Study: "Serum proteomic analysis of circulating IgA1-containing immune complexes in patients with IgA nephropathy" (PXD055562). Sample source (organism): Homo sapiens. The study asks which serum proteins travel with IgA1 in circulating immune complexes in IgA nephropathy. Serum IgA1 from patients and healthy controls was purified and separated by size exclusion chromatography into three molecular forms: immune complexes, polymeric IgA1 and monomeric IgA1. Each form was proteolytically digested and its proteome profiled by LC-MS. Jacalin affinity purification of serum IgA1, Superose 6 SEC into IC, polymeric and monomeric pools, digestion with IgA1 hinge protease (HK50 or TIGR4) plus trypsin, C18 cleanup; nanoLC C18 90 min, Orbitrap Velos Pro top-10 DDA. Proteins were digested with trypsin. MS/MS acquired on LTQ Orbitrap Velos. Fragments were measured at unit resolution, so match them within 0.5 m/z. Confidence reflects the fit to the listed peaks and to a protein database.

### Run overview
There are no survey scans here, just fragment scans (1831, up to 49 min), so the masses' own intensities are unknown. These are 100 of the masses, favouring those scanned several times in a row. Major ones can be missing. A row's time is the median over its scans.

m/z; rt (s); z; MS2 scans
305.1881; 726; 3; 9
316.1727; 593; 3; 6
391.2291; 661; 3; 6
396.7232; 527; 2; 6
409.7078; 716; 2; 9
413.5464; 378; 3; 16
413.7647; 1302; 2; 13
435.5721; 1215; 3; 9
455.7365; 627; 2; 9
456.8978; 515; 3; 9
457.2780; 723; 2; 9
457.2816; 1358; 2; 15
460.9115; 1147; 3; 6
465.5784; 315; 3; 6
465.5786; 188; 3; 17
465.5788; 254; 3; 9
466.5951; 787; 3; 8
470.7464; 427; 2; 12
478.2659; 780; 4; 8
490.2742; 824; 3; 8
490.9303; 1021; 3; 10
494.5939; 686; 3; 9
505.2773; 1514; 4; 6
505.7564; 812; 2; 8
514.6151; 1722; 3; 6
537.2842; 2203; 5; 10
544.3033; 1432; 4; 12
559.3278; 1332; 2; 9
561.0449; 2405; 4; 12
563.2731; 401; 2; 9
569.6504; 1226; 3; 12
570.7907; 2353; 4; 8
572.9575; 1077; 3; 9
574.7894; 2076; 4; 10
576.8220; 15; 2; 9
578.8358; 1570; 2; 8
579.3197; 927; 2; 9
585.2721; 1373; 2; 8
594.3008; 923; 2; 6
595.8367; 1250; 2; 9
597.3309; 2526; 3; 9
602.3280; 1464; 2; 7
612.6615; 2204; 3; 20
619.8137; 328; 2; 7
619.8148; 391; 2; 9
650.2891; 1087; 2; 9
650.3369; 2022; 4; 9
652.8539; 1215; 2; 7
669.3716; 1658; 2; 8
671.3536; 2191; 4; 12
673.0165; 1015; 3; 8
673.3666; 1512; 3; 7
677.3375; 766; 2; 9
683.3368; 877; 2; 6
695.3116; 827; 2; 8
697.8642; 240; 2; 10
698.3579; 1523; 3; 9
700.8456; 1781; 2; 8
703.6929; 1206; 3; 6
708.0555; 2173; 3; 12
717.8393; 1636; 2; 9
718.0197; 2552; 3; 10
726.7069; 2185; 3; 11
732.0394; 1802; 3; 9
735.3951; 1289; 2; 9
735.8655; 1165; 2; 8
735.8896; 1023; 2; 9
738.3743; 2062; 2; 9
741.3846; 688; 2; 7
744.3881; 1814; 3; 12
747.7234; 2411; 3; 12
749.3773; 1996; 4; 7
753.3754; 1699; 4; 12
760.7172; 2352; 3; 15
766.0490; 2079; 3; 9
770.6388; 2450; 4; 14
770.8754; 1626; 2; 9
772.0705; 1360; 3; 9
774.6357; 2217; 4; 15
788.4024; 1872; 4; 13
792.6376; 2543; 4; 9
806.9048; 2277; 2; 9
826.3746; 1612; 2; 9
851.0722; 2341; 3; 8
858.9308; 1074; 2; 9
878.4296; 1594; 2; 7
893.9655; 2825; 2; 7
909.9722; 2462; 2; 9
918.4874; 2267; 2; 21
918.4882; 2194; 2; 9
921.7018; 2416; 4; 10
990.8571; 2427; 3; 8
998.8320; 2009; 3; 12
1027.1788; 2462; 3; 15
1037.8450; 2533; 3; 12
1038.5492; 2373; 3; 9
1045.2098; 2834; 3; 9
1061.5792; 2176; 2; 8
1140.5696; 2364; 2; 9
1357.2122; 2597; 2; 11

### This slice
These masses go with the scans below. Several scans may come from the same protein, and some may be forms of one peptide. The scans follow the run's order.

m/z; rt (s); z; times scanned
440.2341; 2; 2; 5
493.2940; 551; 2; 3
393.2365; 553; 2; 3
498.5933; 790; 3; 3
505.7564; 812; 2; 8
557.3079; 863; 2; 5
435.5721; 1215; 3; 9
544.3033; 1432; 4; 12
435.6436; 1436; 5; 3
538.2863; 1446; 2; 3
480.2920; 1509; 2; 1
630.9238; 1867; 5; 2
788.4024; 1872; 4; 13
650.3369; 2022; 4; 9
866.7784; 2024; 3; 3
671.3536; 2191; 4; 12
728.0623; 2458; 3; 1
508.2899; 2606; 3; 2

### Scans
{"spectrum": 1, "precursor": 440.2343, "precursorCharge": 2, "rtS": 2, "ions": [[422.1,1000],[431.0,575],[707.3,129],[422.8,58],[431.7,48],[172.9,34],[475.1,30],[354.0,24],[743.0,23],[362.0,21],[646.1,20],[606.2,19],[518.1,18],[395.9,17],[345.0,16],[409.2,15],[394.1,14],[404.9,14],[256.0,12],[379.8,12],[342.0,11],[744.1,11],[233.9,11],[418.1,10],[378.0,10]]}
Sequences that fit:
1. ATTMIQSK 99%
Annotated peaks: b2 = 172.9; y2 = 233.9; y6²⁺ = 354.0; y3 = 362.0; p-H2O²⁺ = 431.0; y4 = 475.1; b5 = 518.1; b6 = 646.1; y6 = 707.3

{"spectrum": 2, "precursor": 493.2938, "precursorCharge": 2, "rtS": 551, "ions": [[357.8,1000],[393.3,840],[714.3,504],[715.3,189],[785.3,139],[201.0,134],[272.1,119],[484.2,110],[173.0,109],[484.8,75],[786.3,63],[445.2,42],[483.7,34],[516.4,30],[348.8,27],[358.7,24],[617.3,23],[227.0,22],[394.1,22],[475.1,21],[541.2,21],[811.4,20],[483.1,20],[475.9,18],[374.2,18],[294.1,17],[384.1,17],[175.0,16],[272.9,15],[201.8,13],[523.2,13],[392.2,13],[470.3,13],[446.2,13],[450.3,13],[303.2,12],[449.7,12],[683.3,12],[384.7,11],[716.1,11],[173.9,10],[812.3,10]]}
Sequences that fit:
1. SLAPTAAAKR 99%
Annotated peaks: a2 = 173.0; y1 = 175.0; b2 = 201.0; b3 = 272.1; y2 = 303.2; y7²⁺ = 357.8; y3 = 374.2; y8²⁺ = 393.3; y4 = 445.2; y4 iso1 = 446.2; p-H2O²⁺ = 484.2; y5 = 516.4; b6 = 541.2; y6 = 617.3; b8 = 683.3; y7 = 714.3; y7 iso1 = 715.3; y8 = 785.3; y8 iso1 = 786.3; b9 = 811.4; b9 iso1 = 812.3

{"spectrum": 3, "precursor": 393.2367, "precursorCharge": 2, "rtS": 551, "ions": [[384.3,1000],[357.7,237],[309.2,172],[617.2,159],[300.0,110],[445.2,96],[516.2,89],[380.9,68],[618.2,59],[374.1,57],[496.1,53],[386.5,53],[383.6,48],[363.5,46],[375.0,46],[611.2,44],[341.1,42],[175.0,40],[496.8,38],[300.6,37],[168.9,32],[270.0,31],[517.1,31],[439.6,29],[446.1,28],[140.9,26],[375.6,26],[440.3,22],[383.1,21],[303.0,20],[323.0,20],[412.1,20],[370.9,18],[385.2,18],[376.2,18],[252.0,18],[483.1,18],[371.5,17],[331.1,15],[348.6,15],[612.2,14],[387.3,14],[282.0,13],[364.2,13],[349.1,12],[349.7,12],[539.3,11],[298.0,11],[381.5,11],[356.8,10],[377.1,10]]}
Relative to scan 2, the neutral mass is about 200.11 Da lighter. The peaks in common include scan 2's y1, y2, y3, y4, y5, y6 and y7²⁺. Moved by the same mass: scan 2's b6 to 341.1 (b4 here), b9 to 611.2 (b7 here).
Sequences that fit:
1. APTAAAKR 99%
Annotated peaks: a2 = 140.9; b2 = 168.9; y1 = 175.0; b3 = 270.0; y6-H2O²⁺ = 300.0; y2 = 303.0; y6²⁺ = 309.2; b4-H2O = 323.0; b4 = 341.1; y7²⁺ = 357.7; y3 = 374.1; p-H2O²⁺ = 384.3; y4 = 445.2; y4 iso1 = 446.1; y5 = 516.2; y5 iso1 = 517.1; b7 = 611.2; b7 iso1 = 612.2; y6 = 617.2; y6 iso1 = 618.2

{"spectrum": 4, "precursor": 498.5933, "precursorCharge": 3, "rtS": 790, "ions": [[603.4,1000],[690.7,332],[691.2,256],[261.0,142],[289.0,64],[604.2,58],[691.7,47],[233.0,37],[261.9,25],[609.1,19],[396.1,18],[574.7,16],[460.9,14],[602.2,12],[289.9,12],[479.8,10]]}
Sequences that fit:
1. GKCVRTGCDGIIGSK 60%
Annotated peaks: a3 = 261.0; b3 = 289.0; y12²⁺ = 603.4

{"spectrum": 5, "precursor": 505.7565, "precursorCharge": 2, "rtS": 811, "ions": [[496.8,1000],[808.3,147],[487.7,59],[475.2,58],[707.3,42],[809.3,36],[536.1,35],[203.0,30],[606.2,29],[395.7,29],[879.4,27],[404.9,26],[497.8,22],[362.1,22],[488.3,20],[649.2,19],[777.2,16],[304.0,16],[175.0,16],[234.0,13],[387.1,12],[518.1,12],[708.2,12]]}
Compared with scan 1, the neutral mass is about 131.04 Da heavier. The peaks in common include that scan's y2, y3, y4 and y6. Shifted by that mass: that scan's b2 to 304.0 (b3 here), b5 to 649.2 (b6 here), b6 to 777.2 (b7 here).
Sequences that fit:
1. MATTMIQSK 99%
Annotated peaks: a2 = 175.0; b2 = 203.0; y2 = 234.0; b3 = 304.0; y3 = 362.1; b4-H2O = 387.1; y7-H2O²⁺ = 395.7; y7²⁺ = 404.9; y4 = 475.2; p-H2O²⁺ = 496.8; b5-H2O = 518.1; b5 = 536.1; y5 = 606.2; b6 = 649.2; y6 = 707.3; y6 iso1 = 708.2; b7 = 777.2; y7 = 808.3; y7 iso1 = 809.3; y8 = 879.4

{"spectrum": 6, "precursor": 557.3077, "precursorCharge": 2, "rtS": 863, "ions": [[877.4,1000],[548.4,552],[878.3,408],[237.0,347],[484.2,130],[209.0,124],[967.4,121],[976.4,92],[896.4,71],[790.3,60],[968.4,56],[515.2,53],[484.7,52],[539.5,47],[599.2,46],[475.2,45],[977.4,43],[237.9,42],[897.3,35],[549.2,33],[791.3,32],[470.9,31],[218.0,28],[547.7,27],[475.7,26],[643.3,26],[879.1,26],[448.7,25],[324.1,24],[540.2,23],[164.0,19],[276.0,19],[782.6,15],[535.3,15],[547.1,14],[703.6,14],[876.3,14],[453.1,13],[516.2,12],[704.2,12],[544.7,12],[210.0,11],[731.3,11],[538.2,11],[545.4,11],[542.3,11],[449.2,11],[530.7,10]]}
Sequences that fit:
1. HVSCLLKGEK 95%
Annotated peaks: a2 = 209.0; b2 = 237.0; y2 = 276.0; b3 = 324.1; b9²⁺ = 484.2; b5 = 540.2; p-H2O²⁺ = 548.4; y7 = 790.3; y7 iso1 = 791.3; y8 = 877.4; y8 iso1 = 878.3; b9 = 967.4; b9 iso1 = 968.4; y9 = 976.4; y9 iso1 = 977.4

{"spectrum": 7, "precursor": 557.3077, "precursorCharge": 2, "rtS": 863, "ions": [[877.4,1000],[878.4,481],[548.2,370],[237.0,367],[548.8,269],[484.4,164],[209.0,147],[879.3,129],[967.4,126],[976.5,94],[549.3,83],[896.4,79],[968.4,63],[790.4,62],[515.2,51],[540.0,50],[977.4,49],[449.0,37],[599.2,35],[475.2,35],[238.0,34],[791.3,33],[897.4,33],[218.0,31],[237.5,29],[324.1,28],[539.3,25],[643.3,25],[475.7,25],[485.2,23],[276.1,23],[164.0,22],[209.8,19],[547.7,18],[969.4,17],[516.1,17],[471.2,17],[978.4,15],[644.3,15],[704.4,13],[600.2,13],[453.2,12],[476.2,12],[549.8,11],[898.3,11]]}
Same precursor as scan 6 and at about the same time. The peaks in common include that scan's b2, b3, b9, b9²⁺, y2, y7, y8 and y9.
Sequences that fit:
1. HVSCLLKGEK 98%
Annotated peaks: a2 = 209.0; b2 = 237.0; y2 = 276.1; b3 = 324.1; b9²⁺ = 484.4; p-H2O²⁺ = 548.2; y7 = 790.4; y7 iso1 = 791.3; y8 = 877.4; y8 iso1 = 878.4; b9 = 967.4; b9 iso1 = 968.4; y9 = 976.5; y9 iso1 = 977.4

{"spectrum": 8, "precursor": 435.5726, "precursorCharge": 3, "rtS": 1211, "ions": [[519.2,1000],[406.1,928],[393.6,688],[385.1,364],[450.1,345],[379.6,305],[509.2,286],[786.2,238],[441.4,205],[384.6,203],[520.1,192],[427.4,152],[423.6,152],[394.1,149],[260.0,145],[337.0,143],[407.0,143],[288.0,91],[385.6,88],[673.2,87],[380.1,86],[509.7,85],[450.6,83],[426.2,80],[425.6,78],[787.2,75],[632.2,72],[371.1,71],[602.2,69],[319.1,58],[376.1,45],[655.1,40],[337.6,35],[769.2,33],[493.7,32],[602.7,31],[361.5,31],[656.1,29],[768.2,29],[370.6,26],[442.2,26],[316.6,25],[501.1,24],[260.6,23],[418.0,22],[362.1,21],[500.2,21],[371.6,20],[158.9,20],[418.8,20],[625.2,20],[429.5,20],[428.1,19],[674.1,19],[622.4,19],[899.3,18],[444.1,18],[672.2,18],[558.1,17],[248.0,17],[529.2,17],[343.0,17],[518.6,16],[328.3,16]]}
Sequences that fit:
1. TWRNDLISATK 99%
Annotated peaks: immonium W = 158.9; a2 or y5²⁺ = 260.0; b2 = 288.0; y6²⁺ = 316.6; y3 = 319.1; b5²⁺ = 337.0; b6-H2O²⁺ = 384.6; b6²⁺ = 393.6; y4 = 406.1; y4 iso1 = 407.0; b3-H2O = 426.2; b7-H2O²⁺ = 441.4; b3 = 444.1; b7²⁺ = 450.1; b8²⁺ = 493.7; y9-H2O²⁺ = 500.2; y9²⁺ = 509.2; y5 = 519.2; y5 iso1 = 520.1; y10²⁺ = 602.2; y6 = 632.2; b5 = 673.2; b5 iso1 = 674.1; b6 = 786.2; b6 iso1 = 787.2; b7 = 899.3

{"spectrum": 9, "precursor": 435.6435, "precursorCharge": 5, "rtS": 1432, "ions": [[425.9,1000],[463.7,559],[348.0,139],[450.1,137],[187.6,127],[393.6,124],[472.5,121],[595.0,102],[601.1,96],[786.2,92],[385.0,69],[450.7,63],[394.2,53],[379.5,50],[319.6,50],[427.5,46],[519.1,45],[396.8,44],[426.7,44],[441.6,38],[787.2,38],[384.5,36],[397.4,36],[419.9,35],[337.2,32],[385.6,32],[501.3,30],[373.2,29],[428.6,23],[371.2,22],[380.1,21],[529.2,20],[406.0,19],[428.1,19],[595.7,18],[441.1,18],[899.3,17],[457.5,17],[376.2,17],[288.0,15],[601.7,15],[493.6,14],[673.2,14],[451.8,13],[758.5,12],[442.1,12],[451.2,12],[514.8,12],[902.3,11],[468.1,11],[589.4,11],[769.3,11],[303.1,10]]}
Sequences that fit:
1. PEFVLSLLEKMQTQEILR 60%
Annotated peaks: b3²⁺ = 187.6; y10³⁺ = 425.9; y11³⁺ = 463.7; y15³⁺ = 601.1; y13-H2O²⁺ or b7 = 786.2

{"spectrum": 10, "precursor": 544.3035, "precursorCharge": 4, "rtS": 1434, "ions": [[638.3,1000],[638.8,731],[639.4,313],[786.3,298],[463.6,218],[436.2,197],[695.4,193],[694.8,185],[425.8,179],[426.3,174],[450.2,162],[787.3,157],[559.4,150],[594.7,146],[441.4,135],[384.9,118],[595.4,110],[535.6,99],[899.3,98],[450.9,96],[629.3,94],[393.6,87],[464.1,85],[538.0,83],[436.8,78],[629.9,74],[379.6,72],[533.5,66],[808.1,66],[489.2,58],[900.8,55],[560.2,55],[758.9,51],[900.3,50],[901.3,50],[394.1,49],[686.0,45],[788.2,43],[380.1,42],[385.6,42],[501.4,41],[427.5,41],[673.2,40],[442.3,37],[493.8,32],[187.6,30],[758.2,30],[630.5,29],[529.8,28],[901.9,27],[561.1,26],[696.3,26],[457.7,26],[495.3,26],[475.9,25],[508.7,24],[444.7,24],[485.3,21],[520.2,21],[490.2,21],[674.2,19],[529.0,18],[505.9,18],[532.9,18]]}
Sequences that fit:
1. PEFVLSLLEKMQTQEILR 70%
Annotated peaks: y10-H2O²⁺ = 629.3; y10²⁺ = 638.3; b6 = 673.2; b6 iso1 = 674.2; y11²⁺ = 694.8; b13²⁺ = 758.9; b7 = 786.3; b7 iso1 = 787.3; b8 = 899.3; b8 iso1 = 900.3

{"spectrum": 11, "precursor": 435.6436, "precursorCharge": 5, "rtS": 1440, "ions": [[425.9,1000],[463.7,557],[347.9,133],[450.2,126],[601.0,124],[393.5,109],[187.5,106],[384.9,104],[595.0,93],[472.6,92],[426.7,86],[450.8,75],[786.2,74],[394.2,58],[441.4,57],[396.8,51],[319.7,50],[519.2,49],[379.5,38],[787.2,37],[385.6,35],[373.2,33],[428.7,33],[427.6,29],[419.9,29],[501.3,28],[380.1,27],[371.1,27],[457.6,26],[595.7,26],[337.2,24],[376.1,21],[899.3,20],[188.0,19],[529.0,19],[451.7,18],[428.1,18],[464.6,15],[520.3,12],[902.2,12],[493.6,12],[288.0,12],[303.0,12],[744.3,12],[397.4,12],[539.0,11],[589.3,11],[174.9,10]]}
Sequences that fit:
1. PEFVLSLLEKMQTQEILR 45%
Annotated peaks: b3²⁺ = 187.5; y10³⁺ = 425.9; b8²⁺ = 450.2; y11³⁺ = 463.7; y15³⁺ = 601.0

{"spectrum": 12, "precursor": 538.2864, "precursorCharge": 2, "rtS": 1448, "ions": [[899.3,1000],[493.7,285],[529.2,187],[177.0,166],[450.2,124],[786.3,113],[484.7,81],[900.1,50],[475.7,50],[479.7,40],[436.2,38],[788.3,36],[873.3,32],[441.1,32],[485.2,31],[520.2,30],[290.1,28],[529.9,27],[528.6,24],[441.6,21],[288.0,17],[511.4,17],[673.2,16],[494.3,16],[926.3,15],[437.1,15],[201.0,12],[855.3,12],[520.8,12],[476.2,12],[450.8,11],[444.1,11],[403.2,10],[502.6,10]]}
Relative to scan 8, this peptide measures about 229.14 Da lighter. Recurring here: scan 8's b2, b3, b5, b6, b7, b7²⁺ and b8²⁺. Moved by the same mass: that scan's y4 to 177.0 (y2 here), y5 to 290.1 (y3 here).
Sequences that fit:
1. TWRNDLISA 99%
Annotated peaks: y2 = 177.0; b2 = 288.0; y3 = 290.1; b3 = 444.1; b7²⁺ = 450.2; b8-H2O²⁺ = 484.7; b8²⁺ = 493.7; p-H2O²⁺ = 529.2; b5 = 673.2; b6 = 786.3; y7 = 788.3; b7 = 899.3

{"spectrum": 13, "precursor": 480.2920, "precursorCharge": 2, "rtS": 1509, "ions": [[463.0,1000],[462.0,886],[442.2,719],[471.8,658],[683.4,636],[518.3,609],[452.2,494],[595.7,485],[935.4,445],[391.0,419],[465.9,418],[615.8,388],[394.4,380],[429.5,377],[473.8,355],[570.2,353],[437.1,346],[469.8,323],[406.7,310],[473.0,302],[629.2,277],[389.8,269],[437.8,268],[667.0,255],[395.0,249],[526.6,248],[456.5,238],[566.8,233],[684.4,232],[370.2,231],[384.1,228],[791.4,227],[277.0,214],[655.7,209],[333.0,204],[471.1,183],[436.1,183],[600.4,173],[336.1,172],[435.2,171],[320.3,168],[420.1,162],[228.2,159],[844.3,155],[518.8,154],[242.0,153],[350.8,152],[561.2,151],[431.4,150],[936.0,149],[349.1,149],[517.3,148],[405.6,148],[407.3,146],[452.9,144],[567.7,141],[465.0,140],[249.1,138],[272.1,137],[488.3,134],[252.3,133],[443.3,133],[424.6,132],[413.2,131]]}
Sequences that fit:
1. IYLQPGRL 90%
Annotated peaks: a2 = 249.1; b2 = 277.0; y4 = 442.2; y4 iso1 = 443.3; b4 = 518.3; y5 = 570.2; y6 = 683.4; y6 iso1 = 684.4

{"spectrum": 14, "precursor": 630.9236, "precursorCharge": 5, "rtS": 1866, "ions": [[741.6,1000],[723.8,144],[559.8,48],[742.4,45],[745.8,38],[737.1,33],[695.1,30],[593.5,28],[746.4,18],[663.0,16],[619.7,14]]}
Sequences that fit:
1. GMADQDGLKPTIDKPSEDSPPLEMLGPRR 60%
Annotated peaks: y20³⁺ = 745.8

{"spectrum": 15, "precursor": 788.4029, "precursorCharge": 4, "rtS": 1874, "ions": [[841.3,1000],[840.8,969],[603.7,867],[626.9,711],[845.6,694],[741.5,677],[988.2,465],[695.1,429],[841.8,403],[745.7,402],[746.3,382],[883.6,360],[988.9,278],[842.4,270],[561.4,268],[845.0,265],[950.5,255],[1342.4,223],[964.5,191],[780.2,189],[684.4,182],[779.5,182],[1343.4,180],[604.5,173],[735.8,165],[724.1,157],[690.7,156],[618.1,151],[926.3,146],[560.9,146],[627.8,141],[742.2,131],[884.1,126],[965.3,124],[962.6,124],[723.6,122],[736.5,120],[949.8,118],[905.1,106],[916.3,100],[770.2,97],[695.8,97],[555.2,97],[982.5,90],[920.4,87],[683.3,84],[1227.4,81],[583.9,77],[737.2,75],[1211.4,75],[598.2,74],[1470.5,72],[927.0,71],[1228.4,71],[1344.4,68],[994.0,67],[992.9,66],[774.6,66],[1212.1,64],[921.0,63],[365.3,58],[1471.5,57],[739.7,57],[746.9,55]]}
Sequences that fit:
1. GMADQDGLKPTIDKPSEDSPPLEMLGPRR 99%
Annotated peaks: y6²⁺ = 365.3; y5 = 598.2; y16³⁺ = 603.7; y11²⁺ = 626.9; y12²⁺ = 684.4; b20³⁺ = 695.1; b14²⁺ = 735.8; y20³⁺ = 745.7; b8-H2O = 770.2; y15²⁺ = 841.3; y24³⁺ or b17-H2O²⁺ = 883.6; y16²⁺ = 905.1; b9 = 916.3; y25³⁺ = 926.3; b18²⁺ = 949.8; y17²⁺ = 962.6; y26³⁺ = 964.5; y27³⁺ = 988.2; b23²⁺ = 1211.4; b12 = 1227.4; b12 iso1 = 1228.4; b14 = 1470.5; b14 iso1 = 1471.5

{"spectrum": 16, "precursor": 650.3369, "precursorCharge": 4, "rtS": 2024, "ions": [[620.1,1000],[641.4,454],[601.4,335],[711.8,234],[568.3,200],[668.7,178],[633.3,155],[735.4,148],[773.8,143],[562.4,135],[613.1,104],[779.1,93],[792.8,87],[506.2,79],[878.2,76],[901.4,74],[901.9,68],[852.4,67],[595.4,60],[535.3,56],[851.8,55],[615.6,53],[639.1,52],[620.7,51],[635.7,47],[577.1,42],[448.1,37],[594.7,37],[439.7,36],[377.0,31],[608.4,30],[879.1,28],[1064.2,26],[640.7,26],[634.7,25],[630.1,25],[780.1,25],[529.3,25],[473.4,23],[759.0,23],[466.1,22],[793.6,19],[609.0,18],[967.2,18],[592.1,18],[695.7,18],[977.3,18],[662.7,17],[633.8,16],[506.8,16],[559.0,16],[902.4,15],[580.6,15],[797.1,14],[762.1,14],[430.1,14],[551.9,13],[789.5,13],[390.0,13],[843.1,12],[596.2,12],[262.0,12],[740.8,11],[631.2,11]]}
Sequences that fit:
1. TIDRLAGKPTHINVSVVMAEADGTC 99%
Annotated peaks: y5-H2O = 448.1; y5 = 466.1; b16³⁺ = 568.3; b17³⁺ = 601.4; b19³⁺ = 668.7; b20³⁺ = 711.8; b21³⁺ = 735.4; b14²⁺ = 759.0; y15²⁺ or b22³⁺ = 773.8; y8-H2O = 779.1; y8-H2O iso1 = 780.1; b23³⁺ = 792.8

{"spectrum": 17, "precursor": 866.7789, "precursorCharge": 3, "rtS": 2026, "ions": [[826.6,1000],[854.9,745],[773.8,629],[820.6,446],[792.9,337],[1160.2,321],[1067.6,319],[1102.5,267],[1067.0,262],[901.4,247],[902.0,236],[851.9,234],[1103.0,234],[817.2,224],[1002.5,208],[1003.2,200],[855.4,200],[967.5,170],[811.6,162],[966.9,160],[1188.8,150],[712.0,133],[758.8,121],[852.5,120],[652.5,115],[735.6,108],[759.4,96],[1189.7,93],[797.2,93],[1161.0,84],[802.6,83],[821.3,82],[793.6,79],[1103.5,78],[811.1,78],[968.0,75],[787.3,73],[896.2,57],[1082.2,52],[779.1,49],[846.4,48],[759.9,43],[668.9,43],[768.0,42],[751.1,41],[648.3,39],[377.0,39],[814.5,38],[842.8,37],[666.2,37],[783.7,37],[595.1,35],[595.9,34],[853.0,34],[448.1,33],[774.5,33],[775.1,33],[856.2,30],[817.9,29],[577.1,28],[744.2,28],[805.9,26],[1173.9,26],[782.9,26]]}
The same neutral mass as scan 16, in a different charge state and at about the same time. Shared peaks include that scan's b14²⁺, b20³⁺, b21³⁺ and b23³⁺.
Sequences that fit:
1. TIDRLAGKPTHINVSVVMAEADGTC 99%
Annotated peaks: y4-H2O = 377.0; y5-H2O = 448.1; y6 = 595.1; b12²⁺ or b6-H2O = 652.5; y7 = 666.2; b20³⁺ = 712.0; b21³⁺ = 735.6; b14²⁺ = 758.8; y15²⁺ or b22³⁺ = 773.8; b23³⁺ = 792.9; y8 = 797.2; b15²⁺ = 802.6; b24³⁺ = 826.6; b16²⁺ = 851.9; b8 = 855.4; y9 = 896.2; b17²⁺ = 901.4; b18²⁺ = 967.5; b19²⁺ = 1002.5; b20²⁺ = 1067.0; b21²⁺ = 1102.5; b22²⁺ = 1160.2; b23²⁺ = 1188.8

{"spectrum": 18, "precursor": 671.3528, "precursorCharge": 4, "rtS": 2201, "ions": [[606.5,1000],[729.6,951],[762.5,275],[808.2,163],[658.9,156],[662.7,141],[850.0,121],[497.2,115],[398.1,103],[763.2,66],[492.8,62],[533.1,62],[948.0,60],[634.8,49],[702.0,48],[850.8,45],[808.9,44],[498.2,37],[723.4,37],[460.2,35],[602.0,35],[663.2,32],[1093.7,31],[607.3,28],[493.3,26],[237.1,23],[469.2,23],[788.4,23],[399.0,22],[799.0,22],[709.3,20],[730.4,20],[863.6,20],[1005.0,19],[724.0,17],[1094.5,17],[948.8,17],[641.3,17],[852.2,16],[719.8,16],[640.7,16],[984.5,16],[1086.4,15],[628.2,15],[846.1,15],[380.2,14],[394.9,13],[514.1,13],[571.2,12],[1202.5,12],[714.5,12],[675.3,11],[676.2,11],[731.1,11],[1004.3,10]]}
Sequences that fit:
1. FLHVPDTFEGHFDGVPVISKGQQK 99%
Annotated peaks: b3 = 398.1; b3 iso1 = 399.0; y4 = 460.2; a4 = 469.2; y9²⁺ = 492.8; b4 = 497.2; b4 iso1 = 498.2; y18³⁺ = 658.9; y13²⁺ = 702.0; b6 = 709.3; y20³⁺ = 729.6; y21³⁺ = 762.5; y7 = 788.4; y15²⁺ = 799.0; y22³⁺ = 808.2; b15²⁺ = 850.0; b17²⁺ = 948.0; y20²⁺ = 1093.7

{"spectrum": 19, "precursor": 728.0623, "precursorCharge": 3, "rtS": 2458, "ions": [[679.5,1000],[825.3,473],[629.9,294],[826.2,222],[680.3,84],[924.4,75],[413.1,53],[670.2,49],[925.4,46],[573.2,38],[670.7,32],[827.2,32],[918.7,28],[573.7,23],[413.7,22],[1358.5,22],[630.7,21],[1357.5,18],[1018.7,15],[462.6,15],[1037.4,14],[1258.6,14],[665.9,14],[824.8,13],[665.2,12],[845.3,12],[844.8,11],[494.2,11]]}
Sequences that fit:
1. KAFHTFCVVLLVFGSVSEAK 80%
Annotated peaks: y8²⁺ = 413.1; b10²⁺ = 573.7; b11²⁺ = 629.9; b15²⁺ = 825.3

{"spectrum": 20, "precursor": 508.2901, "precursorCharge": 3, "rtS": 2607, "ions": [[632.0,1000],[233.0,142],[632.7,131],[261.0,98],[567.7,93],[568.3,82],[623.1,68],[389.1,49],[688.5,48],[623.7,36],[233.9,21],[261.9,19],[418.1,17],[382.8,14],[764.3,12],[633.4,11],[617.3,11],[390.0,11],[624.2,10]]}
Sequences that fit:
1. FIQLWAFDAVKGK 90%
Annotated peaks: a2 = 233.0; b2 = 261.0; b3 = 389.1; b3 iso1 = 390.0; y10²⁺ = 567.7; y6 = 617.3; y11²⁺ = 632.0; y7 = 764.3

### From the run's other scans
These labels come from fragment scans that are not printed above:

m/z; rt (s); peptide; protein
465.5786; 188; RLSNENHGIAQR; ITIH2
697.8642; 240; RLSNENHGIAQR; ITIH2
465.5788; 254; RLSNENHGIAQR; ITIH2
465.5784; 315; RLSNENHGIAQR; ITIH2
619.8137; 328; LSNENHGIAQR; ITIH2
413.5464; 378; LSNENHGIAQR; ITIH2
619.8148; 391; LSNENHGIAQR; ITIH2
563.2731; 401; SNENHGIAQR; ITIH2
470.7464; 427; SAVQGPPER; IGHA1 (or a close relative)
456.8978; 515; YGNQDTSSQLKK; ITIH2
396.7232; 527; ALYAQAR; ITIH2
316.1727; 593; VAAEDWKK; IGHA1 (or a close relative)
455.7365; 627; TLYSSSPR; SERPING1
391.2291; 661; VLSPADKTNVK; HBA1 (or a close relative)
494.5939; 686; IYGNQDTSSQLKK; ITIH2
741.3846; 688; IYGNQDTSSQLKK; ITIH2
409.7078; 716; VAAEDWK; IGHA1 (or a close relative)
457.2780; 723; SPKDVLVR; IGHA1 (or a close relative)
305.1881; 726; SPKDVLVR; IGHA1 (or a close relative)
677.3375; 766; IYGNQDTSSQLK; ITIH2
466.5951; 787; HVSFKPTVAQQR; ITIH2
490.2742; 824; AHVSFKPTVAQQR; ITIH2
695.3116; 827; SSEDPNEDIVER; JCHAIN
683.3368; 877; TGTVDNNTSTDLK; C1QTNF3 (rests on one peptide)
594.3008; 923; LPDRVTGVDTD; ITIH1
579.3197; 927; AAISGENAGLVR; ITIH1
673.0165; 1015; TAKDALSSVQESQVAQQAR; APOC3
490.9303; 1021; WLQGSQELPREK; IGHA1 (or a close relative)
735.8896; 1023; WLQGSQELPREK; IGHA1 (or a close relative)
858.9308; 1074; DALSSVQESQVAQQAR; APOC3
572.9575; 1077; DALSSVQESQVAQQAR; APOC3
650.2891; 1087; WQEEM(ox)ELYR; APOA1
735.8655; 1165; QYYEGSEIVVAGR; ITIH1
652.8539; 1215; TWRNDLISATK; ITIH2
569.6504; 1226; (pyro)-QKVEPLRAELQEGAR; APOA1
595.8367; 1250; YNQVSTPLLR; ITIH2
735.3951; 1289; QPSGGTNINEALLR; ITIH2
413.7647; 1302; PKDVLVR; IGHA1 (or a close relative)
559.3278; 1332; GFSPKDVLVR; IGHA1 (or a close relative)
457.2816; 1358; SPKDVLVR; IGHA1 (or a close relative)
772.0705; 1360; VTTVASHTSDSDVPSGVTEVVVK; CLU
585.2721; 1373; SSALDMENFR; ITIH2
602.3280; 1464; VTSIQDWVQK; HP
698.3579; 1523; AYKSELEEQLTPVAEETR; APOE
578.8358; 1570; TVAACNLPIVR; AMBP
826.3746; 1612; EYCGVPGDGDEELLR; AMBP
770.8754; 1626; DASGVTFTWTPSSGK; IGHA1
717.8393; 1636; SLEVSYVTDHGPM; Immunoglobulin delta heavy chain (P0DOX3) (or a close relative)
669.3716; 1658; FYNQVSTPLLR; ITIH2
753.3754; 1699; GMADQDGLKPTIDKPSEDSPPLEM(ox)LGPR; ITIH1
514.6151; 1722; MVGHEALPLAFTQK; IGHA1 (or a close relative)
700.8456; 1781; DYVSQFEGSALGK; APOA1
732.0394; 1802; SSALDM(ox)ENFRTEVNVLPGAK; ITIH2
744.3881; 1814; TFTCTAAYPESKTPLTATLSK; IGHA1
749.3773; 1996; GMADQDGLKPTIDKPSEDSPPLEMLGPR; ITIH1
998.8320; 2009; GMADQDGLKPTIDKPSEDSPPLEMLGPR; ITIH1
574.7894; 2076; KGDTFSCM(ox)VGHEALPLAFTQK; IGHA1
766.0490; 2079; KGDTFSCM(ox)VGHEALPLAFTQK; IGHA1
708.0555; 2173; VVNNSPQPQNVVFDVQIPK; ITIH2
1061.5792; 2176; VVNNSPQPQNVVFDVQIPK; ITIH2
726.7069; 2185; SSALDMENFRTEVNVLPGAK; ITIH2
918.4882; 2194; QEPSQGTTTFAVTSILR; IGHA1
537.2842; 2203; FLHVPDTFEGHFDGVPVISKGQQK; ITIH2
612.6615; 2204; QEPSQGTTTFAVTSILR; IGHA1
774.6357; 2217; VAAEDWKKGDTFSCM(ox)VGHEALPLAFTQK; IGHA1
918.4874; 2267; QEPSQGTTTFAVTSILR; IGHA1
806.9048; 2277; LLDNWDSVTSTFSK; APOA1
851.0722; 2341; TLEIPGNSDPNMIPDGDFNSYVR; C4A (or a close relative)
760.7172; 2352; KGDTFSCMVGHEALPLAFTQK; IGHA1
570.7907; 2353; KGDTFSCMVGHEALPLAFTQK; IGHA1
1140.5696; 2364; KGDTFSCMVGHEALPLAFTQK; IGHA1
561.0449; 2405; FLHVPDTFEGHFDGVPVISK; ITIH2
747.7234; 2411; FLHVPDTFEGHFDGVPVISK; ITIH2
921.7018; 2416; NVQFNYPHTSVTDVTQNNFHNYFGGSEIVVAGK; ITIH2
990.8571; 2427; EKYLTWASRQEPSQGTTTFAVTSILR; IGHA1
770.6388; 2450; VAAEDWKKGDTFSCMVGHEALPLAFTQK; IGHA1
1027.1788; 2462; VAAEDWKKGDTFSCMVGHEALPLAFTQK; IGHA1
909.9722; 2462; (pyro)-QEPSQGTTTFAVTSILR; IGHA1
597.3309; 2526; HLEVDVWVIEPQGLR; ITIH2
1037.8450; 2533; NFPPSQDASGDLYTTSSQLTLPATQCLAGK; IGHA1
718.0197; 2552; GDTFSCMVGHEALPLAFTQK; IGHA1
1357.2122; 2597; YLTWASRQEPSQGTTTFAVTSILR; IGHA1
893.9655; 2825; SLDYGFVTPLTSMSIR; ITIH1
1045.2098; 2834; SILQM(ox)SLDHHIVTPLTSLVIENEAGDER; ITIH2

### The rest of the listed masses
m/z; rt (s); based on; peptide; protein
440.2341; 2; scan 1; ATTMIQSK; ITIH2
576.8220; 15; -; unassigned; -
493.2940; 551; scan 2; SLAPTAAAKR; ITIH2
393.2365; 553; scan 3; APTAAAKR; ITIH2
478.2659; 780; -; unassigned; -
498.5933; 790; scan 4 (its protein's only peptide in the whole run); GKCVRTGCDGIIGSK (uncertain); ADAMTS5, if the peptide is right (rests on one peptide)
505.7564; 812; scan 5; MATTMIQSK; ITIH2
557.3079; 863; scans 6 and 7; HVSCLLKGEK; RASA1
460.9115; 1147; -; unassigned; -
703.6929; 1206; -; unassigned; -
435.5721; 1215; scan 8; TWRNDLISATK; ITIH2
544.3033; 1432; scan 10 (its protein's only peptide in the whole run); PEFVLSLLEKMQTQEILR (uncertain); ACSL6, if the peptide is right (rests on one peptide)
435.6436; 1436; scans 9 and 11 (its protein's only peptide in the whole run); PEFVLSLLEKMQTQEILR (uncertain); ACSL6, if the peptide is right (rests on one peptide)
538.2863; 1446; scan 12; TWRNDLISA; ITIH2
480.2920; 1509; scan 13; IYLQPGRL; ITIH2
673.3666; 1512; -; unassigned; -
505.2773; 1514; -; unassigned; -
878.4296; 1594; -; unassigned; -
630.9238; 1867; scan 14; GMADQDGLKPTIDKPSEDSPPLEMLGPRR (uncertain); ITIH1, if the peptide is right
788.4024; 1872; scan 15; GMADQDGLKPTIDKPSEDSPPLEMLGPRR; ITIH1
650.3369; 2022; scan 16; TIDRLAGKPTHINVSVVMAEADGTC; Immunoglobulin alpha-2 heavy chain (P0DOX2)
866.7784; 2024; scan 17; TIDRLAGKPTHINVSVVMAEADGTC; Immunoglobulin alpha-2 heavy chain (P0DOX2)
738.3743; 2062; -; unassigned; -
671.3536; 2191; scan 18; FLHVPDTFEGHFDGVPVISKGQQK; ITIH2
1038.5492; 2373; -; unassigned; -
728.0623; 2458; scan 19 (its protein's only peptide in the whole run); KAFHTFCVVLLVFGSVSEAK (uncertain); CCDC47, if the peptide is right (rests on one peptide)
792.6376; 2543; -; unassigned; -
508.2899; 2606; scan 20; FIQLWAFDAVKGK; AMBP

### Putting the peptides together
- Scans 1, 2, 3, 5, 8, 12, 13 and 18: 8 peptides of Inter-alpha-trypsin inhibitor heavy chain H2 (ITIH2, P19823). These scans cover residues 85-93, 198-205, 223-246, 357-367 and 597-606 of its 946 residues.